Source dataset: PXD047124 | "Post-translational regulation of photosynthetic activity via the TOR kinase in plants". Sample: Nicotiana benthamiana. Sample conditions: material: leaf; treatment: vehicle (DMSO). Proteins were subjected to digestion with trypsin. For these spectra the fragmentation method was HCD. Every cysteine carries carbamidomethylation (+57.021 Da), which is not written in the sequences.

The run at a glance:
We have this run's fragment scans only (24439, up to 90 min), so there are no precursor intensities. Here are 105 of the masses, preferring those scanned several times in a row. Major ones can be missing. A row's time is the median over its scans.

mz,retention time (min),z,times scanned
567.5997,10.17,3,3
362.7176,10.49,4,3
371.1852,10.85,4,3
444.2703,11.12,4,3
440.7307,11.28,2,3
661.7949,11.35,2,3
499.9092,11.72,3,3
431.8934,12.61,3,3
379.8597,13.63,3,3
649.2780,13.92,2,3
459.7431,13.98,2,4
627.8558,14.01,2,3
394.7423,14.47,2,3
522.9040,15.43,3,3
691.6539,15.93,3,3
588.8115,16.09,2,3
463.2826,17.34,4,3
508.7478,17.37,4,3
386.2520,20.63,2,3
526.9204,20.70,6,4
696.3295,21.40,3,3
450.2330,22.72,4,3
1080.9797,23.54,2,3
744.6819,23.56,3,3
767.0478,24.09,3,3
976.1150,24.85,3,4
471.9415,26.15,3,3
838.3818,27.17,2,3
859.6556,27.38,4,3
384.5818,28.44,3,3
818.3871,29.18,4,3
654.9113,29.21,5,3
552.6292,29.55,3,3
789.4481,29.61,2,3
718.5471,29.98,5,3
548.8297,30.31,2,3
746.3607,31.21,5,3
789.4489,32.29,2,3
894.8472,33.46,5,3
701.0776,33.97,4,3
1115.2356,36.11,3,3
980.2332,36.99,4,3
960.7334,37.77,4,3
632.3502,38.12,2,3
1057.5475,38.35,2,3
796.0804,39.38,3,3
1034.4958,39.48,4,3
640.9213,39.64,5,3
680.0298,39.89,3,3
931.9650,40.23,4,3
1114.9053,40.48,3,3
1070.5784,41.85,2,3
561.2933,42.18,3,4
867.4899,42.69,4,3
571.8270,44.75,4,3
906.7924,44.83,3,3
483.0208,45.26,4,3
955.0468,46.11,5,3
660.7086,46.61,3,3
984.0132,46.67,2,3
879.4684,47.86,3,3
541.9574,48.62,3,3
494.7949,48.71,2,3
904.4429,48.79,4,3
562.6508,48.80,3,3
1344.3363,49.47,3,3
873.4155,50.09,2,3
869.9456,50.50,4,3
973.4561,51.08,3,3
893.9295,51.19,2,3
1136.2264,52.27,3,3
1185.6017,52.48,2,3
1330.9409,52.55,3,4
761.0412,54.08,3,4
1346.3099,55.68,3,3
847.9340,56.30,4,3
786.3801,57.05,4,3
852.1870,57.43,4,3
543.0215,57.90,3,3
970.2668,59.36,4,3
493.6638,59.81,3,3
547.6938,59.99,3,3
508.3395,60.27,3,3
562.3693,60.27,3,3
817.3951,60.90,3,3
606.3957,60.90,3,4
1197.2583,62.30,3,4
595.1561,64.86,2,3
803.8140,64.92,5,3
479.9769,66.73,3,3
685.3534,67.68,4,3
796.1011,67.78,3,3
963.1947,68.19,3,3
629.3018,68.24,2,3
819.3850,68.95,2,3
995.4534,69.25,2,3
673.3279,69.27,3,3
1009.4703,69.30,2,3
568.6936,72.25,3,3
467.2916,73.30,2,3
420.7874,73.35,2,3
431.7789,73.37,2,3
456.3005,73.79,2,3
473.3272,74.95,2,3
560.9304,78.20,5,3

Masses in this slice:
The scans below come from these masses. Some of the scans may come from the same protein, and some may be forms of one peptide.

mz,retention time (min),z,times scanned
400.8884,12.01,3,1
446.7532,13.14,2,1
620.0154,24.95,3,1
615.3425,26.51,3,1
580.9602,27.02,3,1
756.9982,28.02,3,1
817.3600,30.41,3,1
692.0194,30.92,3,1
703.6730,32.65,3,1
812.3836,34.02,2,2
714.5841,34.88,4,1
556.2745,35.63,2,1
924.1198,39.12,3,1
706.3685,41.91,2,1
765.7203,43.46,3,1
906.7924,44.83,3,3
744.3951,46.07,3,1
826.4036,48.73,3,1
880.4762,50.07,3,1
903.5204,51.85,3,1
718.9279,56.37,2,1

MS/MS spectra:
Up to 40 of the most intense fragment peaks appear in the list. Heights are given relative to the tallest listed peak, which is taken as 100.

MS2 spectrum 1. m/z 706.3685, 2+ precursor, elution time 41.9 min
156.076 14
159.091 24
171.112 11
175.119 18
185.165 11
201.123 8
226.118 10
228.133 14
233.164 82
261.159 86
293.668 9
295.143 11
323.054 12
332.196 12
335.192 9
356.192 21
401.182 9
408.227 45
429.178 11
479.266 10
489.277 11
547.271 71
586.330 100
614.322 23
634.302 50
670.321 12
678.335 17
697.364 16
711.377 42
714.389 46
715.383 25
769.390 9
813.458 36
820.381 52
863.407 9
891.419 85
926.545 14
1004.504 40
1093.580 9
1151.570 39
Best match: IFFIAWSPDTSK - 99%
Peak assignments: 335.192 y3, 547.271 y5, 634.302 y6, 820.381 y7, 891.419 y8, 1004.504 y9, 1151.570 y10, 261.159 b2, 408.227 b3, 233.164 a2, 697.364 precursor-H2O^2+, 295.143 int(FF), 332.196 int(FIA), 479.266 int(FFIA), 159.091 immonium W

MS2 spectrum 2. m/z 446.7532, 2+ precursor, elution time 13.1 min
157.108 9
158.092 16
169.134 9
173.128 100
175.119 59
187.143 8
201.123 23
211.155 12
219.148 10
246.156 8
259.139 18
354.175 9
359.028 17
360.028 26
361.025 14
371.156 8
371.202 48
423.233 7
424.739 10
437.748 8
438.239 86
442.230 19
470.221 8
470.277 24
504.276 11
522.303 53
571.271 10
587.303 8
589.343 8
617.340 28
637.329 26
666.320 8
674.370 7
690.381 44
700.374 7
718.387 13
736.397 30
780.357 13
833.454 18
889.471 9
Best match: RVDVFTR - 99%
Peak assignments: 175.119 y1, 423.233 y3, 522.303 y4, 637.329 y5, 736.397 y6, 371.202 b3, 617.340 b5, 718.387 b6, 157.108 y1-H2O, 158.092 y1-NH3, 259.139 y2-NH3, 354.175 b3-NH3, 700.374 b6-H2O, 589.343 a5, 437.748 precursor-H2O^2+, 438.239 precursor-NH3^2+

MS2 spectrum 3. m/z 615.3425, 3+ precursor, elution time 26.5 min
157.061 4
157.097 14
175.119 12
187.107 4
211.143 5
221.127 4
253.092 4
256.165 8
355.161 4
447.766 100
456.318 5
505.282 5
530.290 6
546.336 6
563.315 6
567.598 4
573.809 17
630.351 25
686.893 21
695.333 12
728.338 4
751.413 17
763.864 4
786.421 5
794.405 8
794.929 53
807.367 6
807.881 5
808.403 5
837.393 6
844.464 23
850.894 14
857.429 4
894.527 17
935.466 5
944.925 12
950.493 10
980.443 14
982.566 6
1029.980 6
Best match: GVVSEIIHDPGRGAPLAR - 99%
Peak assignments: 175.119 y1, 894.527 y9, 447.766 y9^2+, 505.282 y10^2+, 573.809 y11^2+, 630.351 y12^2+, 686.893 y13^2+, 751.413 y14^2+, 794.929 y15^2+, 530.290 y15^3+, 844.464 y16^2+, 563.315 y16^3+, 157.097 b2, 256.165 b3, 950.493 b9, 786.421 y15-NH3^2+, 187.107 int(VS), 211.143 int(PL), 253.092 int(HD)

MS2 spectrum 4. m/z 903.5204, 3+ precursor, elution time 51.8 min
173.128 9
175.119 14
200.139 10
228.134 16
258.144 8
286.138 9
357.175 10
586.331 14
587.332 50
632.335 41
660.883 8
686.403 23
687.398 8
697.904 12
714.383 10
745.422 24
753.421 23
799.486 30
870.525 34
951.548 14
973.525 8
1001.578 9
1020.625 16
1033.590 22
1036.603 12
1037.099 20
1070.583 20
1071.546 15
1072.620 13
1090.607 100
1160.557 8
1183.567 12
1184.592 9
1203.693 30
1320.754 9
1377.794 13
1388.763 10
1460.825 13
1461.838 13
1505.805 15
Best match: (ac)-AKDPVRVLVTGAAGQIGYALVPMIAR - 90%
Peak assignments: 175.119 y1, 587.332 y5, 686.403 y6, 799.486 y7, 870.525 y8, 1033.590 y9, 1090.607 y10, 1203.693 y11, 1388.763 y13, 357.175 b3, 1020.625 b9, 1320.754 b13, 660.883 b13^2+, 1377.794 b14, 753.421 b15^2+, 258.144 int(VTG)

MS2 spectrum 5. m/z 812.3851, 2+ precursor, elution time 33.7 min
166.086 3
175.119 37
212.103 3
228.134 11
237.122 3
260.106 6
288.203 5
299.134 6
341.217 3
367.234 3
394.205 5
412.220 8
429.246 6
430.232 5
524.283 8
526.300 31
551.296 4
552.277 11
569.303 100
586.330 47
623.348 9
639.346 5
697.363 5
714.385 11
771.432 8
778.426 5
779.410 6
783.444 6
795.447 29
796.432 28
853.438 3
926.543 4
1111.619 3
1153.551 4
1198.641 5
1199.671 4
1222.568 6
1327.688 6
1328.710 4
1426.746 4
Best match: SHTVVVTEDGQSFAF - 90%
Peak assignments: 166.086 y1, 237.122 y2, 524.283 b5, 623.348 b6, 853.438 b8, 1153.551 b11, 1222.568 b12-H2O

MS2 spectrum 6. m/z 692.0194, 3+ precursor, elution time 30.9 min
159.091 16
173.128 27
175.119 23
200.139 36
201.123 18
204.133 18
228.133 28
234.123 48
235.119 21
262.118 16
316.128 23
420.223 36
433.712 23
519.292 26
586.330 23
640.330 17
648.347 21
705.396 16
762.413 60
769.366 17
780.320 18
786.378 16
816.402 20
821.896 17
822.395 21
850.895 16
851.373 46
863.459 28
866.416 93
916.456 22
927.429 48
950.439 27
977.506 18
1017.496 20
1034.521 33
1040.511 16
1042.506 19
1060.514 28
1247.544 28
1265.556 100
Best match: NFTLHEGQLGNTGSVVSWK - 75%
Peak assignments: 420.223 y3, 519.292 y4, 705.396 y6, 762.413 y7, 863.459 y8, 977.506 y9, 1034.521 y10, 262.118 b2, 927.429 b8, 1040.511 b9, 1017.496 y10-NH3, 769.366 b15-H2O^2+, 234.123 a2, 159.091 immonium W

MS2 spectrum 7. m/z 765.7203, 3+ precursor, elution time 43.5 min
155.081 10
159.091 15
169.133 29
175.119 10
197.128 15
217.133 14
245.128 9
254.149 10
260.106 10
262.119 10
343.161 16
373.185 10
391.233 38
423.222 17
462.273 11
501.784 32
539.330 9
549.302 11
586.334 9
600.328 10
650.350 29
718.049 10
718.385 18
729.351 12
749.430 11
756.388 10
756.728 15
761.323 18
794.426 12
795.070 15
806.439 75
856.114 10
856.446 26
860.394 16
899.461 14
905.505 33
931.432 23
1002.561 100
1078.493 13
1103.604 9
Best match: MAGPFQEVAFNTPVGVTSAPFK - 99%
Peak assignments: 391.233 y3, 462.273 y4, 549.302 y5, 650.350 y6, 806.439 y8, 905.505 y9, 1002.561 y10, 501.784 y10^2+, 1103.604 y11, 718.385 y14^2+, 260.106 b3, 761.323 b7, 860.394 b8, 931.432 b9, 1078.493 b10, 600.328 y12-H2O^2+, 155.081 int(GP), 169.133 int(PV-CO), 197.128 int(PV), 217.133 int(PF-CO), 245.128 int(PF), 254.149 int(PVG), 262.119 int(FN), 373.185 int(PFQ)

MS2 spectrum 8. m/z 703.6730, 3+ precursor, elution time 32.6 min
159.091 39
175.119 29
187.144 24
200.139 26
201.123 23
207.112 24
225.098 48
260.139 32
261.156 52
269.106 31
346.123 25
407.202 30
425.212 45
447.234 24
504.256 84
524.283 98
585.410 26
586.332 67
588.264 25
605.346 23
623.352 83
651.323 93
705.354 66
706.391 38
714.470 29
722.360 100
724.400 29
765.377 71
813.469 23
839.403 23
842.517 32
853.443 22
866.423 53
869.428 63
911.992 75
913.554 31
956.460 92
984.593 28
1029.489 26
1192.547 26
Compared with scan 5, this peptide measures about 485.24 Da heavier. Shared peaks include that scan's b5, b6 and b8. Shifted by that mass: that scan's y1 to 651.323 (y5 here), y2 to 722.360 (y6 here).
Best match: SHTVVVTEDGQSFAFGWNK - 99%
Peak assignments: 261.156 y2, 447.234 y3, 504.256 y4, 651.323 y5, 722.360 y6, 869.428 y7, 956.460 y8, 225.098 b2, 425.212 b4, 524.283 b5, 623.352 b6, 724.400 b7, 853.443 b8, 407.202 b4-H2O, 605.346 b6-H2O, 706.391 b7-H2O, 201.123 int(TV), 346.123 int(TED), 159.091 immonium W

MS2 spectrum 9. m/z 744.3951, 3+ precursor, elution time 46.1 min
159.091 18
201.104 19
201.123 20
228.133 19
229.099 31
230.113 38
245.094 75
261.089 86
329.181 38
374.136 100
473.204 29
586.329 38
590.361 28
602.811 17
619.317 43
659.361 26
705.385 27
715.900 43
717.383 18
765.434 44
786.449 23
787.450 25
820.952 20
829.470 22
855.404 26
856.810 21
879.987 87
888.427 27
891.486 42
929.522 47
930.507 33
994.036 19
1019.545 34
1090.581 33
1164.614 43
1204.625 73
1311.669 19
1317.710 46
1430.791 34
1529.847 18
Best match: (ac)-AMEVTQVLLNAQSVDSTVRK - 99%
Peak assignments: 590.361 y5, 705.385 y6, 891.486 y8, 1019.545 y9, 1090.581 y10, 1204.625 y11, 602.811 y11^2+, 1317.710 y12, 659.361 y12^2+, 1430.791 y13, 715.900 y13^2+, 1529.847 y14, 765.434 y14^2+, 829.470 y15^2+, 879.987 y16^2+, 929.522 y17^2+, 994.036 y18^2+, 245.094 b2, 374.136 b3, 473.204 b4, 786.449 y7-H2O, 820.952 y15-NH3^2+, 201.123 int(VT), 228.133 int(QV), 230.113 int(TQ), 261.089 int(ME), 329.181 int(VTQ)

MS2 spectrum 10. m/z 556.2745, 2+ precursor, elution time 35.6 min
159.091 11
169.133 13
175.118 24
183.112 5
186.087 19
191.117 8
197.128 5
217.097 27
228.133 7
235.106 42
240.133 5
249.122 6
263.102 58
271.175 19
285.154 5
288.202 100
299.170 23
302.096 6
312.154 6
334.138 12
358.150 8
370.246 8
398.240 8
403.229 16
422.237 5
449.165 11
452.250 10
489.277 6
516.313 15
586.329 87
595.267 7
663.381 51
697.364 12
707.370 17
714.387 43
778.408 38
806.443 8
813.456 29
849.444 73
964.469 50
Best match: FDADFIDIR - 99%
Peak assignments: 175.118 y1, 288.202 y2, 403.229 y3, 516.313 y4, 663.381 y5, 778.408 y6, 849.444 y7, 964.469 y8, 263.102 b2, 334.138 b3, 449.165 b4, 271.175 y2-NH3, 235.106 a2, 302.096 int(DAD)

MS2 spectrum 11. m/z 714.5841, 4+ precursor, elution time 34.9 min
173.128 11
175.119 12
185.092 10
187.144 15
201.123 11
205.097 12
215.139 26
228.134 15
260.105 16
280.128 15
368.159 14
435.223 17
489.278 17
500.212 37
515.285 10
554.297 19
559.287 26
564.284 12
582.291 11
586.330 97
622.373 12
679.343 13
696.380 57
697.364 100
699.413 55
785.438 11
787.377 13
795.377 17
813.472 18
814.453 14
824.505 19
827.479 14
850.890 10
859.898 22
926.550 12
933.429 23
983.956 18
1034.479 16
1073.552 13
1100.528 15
Best match: PSLFGGPMTTFEDSEKESEYGYVRK with an M+1 precursor - 90%
Peak assignments: 622.373 y5, 785.438 y6, 795.377 y13^2+, 859.898 y14^2+, 933.429 y15^2+, 983.956 y16^2+, 1034.479 y17^2+, 185.092 b2, 559.287 b6, 787.377 b8, 850.890 y14-H2O^2+

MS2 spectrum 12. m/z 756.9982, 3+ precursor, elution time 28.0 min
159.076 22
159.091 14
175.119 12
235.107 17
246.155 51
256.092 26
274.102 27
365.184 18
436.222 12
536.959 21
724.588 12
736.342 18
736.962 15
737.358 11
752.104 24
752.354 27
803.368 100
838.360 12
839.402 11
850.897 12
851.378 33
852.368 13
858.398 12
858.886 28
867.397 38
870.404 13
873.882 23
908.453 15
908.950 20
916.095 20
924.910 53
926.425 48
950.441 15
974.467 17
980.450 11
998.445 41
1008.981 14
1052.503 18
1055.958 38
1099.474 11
Best match: ASDFDQPSRADEVDNWASMK - 99%
Peak assignments: 365.184 y3, 436.222 y4, 736.342 y6, 950.441 y8, 803.368 y14^2+, 867.397 y15^2+, 924.910 y16^2+, 998.445 y17^2+, 1055.958 y18^2+, 1099.474 y19^2+, 159.076 b2, 274.102 b3, 858.398 y15-H2O^2+, 858.886 y15-NH3^2+, 256.092 b3-H2O, 159.091 immonium W

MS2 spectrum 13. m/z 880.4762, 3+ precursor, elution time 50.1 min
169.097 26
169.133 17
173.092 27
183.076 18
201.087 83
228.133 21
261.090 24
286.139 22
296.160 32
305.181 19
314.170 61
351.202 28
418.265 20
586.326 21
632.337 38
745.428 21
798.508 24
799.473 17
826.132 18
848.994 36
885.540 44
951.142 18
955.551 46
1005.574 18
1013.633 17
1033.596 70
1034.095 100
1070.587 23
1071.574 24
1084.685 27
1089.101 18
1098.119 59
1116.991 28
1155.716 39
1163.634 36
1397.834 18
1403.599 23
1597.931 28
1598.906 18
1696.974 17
Best match: EALMEGVNVVAEEIAAKSPLAVIGTK - 90%
Peak assignments: 305.181 y3, 418.265 y4, 798.508 y8, 885.540 y9, 1013.633 y10, 1155.716 y12, 1397.834 y14, 1696.974 y17, 848.994 y17^2+, 955.551 y19^2+, 1033.596 y21^2+, 1098.119 y22^2+, 1163.634 y23^2+, 201.087 b2, 314.170 b3, 183.076 b2-H2O, 296.160 b3-H2O, 173.092 a2, 261.090 int(ME), 286.139 int(EGV), 1034.095 y21^2+ 13C

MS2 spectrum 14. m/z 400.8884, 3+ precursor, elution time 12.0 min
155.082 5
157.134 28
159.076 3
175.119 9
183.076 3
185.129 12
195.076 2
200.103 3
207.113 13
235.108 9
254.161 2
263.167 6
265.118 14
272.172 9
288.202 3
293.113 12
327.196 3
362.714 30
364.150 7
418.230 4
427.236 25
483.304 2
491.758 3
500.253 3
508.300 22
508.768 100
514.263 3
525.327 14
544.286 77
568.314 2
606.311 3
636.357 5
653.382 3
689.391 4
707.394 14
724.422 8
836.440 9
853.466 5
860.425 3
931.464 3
Best match: LAYEAQPRPR - 99%
Peak assignments: 175.119 y1, 272.172 y2, 525.327 y4, 263.167 y4^2+, 653.382 y5, 327.196 y5^2+, 724.422 y6, 362.714 y6^2+, 853.466 y7, 427.236 y7^2+, 508.768 y8^2+, 544.286 y9^2+, 185.129 b2, 254.161 y2-H2O, 508.300 y4-NH3, 636.357 y5-NH3, 707.394 y6-NH3, 836.440 y7-NH3, 418.230 y7-H2O^2+, 500.253 y8-NH3^2+, 157.134 a2, 200.103 int(AQ), 207.113 int(AY-CO), 235.108 int(AY), 265.118 int(YE-CO), 293.113 int(YE), 364.150 int(AYE)

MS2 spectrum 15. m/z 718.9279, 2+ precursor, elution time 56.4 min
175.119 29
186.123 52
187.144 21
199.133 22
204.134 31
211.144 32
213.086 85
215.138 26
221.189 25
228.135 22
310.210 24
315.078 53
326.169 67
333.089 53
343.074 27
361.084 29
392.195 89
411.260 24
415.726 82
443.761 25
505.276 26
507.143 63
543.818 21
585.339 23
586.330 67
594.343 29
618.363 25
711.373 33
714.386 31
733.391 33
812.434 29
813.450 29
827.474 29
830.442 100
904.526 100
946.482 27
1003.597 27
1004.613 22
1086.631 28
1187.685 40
Best match: unassigned

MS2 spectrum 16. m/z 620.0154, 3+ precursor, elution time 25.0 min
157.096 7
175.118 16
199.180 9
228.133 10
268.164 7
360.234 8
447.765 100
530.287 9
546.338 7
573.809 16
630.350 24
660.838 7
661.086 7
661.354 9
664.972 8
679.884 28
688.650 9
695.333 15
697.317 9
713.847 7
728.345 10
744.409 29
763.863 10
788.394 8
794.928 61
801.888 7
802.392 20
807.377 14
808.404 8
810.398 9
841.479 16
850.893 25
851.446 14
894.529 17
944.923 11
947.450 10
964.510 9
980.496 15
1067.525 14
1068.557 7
Best match: GVITEVIHDPGRGAPLAR - 90%
Peak assignments: 175.118 y1, 894.529 y9, 447.765 y9^2+, 573.809 y11^2+, 630.350 y12^2+, 679.884 y13^2+, 744.409 y14^2+, 794.928 y15^2+, 530.287 y15^3+, 157.096 b2, 964.510 b9

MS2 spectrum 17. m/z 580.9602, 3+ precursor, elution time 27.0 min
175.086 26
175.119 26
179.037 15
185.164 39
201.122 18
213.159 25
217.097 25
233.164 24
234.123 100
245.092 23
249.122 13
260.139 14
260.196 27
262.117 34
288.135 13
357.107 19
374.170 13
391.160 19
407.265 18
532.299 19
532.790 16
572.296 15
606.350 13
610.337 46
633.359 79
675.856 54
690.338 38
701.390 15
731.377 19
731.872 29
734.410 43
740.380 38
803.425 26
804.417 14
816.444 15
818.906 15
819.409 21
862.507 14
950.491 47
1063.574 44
Best match: NFEMGVSNKTPEFIK - 99%
Peak assignments: 260.196 y2, 407.265 y3, 633.359 y5, 734.410 y6, 862.507 y7, 1063.574 y9, 532.299 y9^2+, 610.337 y11^2+, 675.856 y12^2+, 740.380 y13^2+, 262.117 b2, 391.160 b3, 260.139 y4-NH3^2+, 731.377 y13-H2O^2+, 731.872 y13-NH3^2+, 245.092 b2-NH3, 234.123 a2, 288.135 int(MGV), 374.170 int(PEF)

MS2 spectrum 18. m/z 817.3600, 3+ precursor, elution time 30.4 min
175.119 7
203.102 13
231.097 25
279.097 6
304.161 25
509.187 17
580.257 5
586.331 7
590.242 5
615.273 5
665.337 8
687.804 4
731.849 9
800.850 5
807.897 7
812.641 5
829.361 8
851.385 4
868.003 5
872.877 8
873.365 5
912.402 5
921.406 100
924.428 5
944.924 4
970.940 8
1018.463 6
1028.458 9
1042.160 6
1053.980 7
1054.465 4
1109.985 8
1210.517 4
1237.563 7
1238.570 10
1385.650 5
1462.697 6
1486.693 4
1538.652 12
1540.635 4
Best match: TEYDVPSGPEFPGYYGRDDER with an M+1 precursor - 99%
Peak assignments: 175.119 y1, 304.161 y2, 687.804 y11^2+, 800.850 y13^2+, 829.361 y14^2+, 872.877 y15^2+, 921.406 y16^2+, 970.940 y17^2+, 1028.458 y18^2+, 1109.985 y19^2+, 231.097 b2, 509.187 b4, 1210.517 y10-NH3, 912.402 y16-H2O^2+, 590.242 b5-H2O, 203.102 a2, 279.097 int(YD), 615.273 int(PSGPEF)

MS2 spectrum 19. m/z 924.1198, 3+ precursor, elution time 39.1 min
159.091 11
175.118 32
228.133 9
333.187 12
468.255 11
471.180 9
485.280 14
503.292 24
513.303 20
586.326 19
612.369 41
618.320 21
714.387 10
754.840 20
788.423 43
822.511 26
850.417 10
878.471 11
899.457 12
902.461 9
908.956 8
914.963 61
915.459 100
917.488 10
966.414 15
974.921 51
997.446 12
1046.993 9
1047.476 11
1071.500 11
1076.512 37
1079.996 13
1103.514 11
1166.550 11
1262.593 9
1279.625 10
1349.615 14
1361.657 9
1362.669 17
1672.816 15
Best match: VDKGLVPLPGSNDESWCQGLDGLASR - 90%
Peak assignments: 175.118 y1, 333.187 y3, 503.292 y5, 618.320 y6, 788.423 y8, 1076.512 y10, 1262.593 y11, 1349.615 y12, 974.921 y18^2+, 1079.996 y20^2+, 513.303 b5, 612.369 b6, 822.511 b8, 485.280 y5-H2O, 899.457 y9-NH3, 966.414 y18-NH3^2+, 471.180 int(PGSND), 159.091 immonium W

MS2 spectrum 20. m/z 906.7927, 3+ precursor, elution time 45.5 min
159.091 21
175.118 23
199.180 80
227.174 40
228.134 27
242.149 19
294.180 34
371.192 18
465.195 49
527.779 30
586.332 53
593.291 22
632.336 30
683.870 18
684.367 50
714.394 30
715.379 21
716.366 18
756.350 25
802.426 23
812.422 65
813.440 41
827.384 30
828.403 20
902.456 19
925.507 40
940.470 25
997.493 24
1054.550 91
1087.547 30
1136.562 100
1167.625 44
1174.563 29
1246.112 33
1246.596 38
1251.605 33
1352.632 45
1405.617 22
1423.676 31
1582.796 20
Best match: RELDGIQIELQATDPTEMGLDVFK - 90%
Peak assignments: 294.180 y2, 1136.562 y10, 1251.605 y11, 1352.632 y12, 1423.676 y13, 684.367 b6, 812.422 b7, 925.507 b8, 1054.550 b9, 527.779 b9^2+, 1167.625 b10, 683.870 b12^2+, 1582.796 b14, 242.149 int(IQ), 371.192 int(QIE)

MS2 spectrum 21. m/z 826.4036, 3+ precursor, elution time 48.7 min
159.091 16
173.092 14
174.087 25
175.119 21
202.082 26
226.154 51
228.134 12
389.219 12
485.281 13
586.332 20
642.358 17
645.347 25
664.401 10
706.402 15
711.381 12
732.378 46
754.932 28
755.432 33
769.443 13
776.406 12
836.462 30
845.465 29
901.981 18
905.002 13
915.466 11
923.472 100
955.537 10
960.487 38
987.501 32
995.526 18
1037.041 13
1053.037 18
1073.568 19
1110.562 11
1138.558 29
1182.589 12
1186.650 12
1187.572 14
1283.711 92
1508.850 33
Best match: NSGDDWMYPKPLLDLSGWNLR - 99%
Peak assignments: 175.119 y1, 645.347 y5, 732.378 y6, 845.465 y7, 960.487 y8, 1073.568 y9, 1186.650 y10, 1283.711 y11, 642.358 y11^2+, 706.402 y12^2+, 1508.850 y13, 754.932 y13^2+, 836.462 y14^2+, 901.981 y15^2+, 1138.558 y19^2+, 202.082 b2, 174.087 a2, 226.154 int(PK), 228.134 int(NL), 389.219 int(YPK), 664.401 int(PKPLLD), 159.091 immonium W, 755.432 y13^2+ 13C

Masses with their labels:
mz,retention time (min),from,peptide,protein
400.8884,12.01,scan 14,LAYEAQPRPR,Protein RCC2 homolog (A0A1U7YIU9)
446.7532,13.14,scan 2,RVDVFTR,Protein RCC2 homolog (A0A1U7YIU9)
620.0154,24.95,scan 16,GVITEVIHDPGRGAPLAR,a variant or close relative of 60S ribosomal protein L8-like (A0A1U7XAY0)
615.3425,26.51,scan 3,GVVSEIIHDPGRGAPLAR,60S ribosomal protein L8-like (A0A1U7XAY0)
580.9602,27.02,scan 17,NFEMGVSNKTPEFIK,LOW QUALITY PROTEIN: elongation factor 1-gamma 2-like (A0A1S3XNA5)
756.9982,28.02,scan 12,ASDFDQPSRADEVDNWASMK,Uncharacterized protein LOC104240013 (A0A1U7Y1J2)
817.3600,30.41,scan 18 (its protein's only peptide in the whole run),TEYDVPSGPEFPGYYGRDDER with an M+1 precursor,U1 small nuclear ribonucleoprotein A-like isoform X1 (A0A1U7WFH3) (rests on one peptide)
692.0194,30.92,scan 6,NFTLHEGQLGNTGSVVSWK (uncertain),-
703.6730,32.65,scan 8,SHTVVVTEDGQSFAFGWNK,Protein RCC2 homolog (A0A1U7YIU9)
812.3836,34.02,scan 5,SHTVVVTEDGQSFAF,Protein RCC2 homolog (A0A1U7YIU9)
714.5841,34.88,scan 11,PSLFGGPMTTFEDSEKESEYGYVRK with an M+1 precursor,V-type proton ATPase catalytic subunit A (A0A1U7W155)
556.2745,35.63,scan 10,FDADFIDIR,V-type proton ATPase catalytic subunit A (A0A1U7W155)
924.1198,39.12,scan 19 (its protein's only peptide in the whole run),VDKGLVPLPGSNDESWCQGLDGLASR,Fructose-bisphosphate aldolase (A0A1U7WAF3) (rests on one peptide)
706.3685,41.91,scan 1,IFFIAWSPDTSK,Actin-depolymerizing factor 2-like (A0A1U7W5Q9)
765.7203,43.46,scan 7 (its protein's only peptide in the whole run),MAGPFQEVAFNTPVGVTSAPFK,Peptidyl-prolyl cis-trans isomerase (A0A1U7X1Z4) (rests on one peptide)
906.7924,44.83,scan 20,RELDGIQIELQATDPTEMGLDVFK,Actin-depolymerizing factor 2-like (A0A1U7W5Q9)
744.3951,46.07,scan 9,(ac)-AMEVTQVLLNAQSVDSTVRK,Importin subunit beta-1-like (A0A1U7X3B9)
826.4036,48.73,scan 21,NSGDDWMYPKPLLDLSGWNLR,Protein RCC2 homolog (A0A1U7YIU9)
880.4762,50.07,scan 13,EALMEGVNVVAEEIAAKSPLAVIGTK,"Delta(3,5)-Delta(2,4)-dienoyl-CoA isomerase, mitochondrial isoform X1 (A0A1U7Y9H4)"
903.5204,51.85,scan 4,(ac)-AKDPVRVLVTGAAGQIGYALVPMIAR,MD1
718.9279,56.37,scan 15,unknown,-

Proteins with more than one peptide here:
- Scans 1 and 20: 2 peptides of Actin-depolymerizing factor 2-like (LOC104225302, A0A1U7W5Q9, Nicotiana sylvestris). These scans cover residues 85-96 and 112-135 of its 139 residues.
- Scans 2, 5, 8, 14 and 21: 5 peptides of Protein RCC2 homolog (LOC104244930, A0A1U7YIU9, Nicotiana sylvestris). These scans cover residues 117-135, 209-218, 271-277 and 311-331 of its 532 residues.
- Scans 3 and 16: 2 peptides of 60S ribosomal protein L8-like (LOC104236908, A0A1U7XAY0, Nicotiana sylvestris) or of its close relatives.
- Scans 10 and 11: 2 peptides of V-type proton ATPase catalytic subunit A (LOC104219046, A0A1U7W155, Nicotiana sylvestris). These scans cover residues 2-26 and 471-479 of its 623 residues.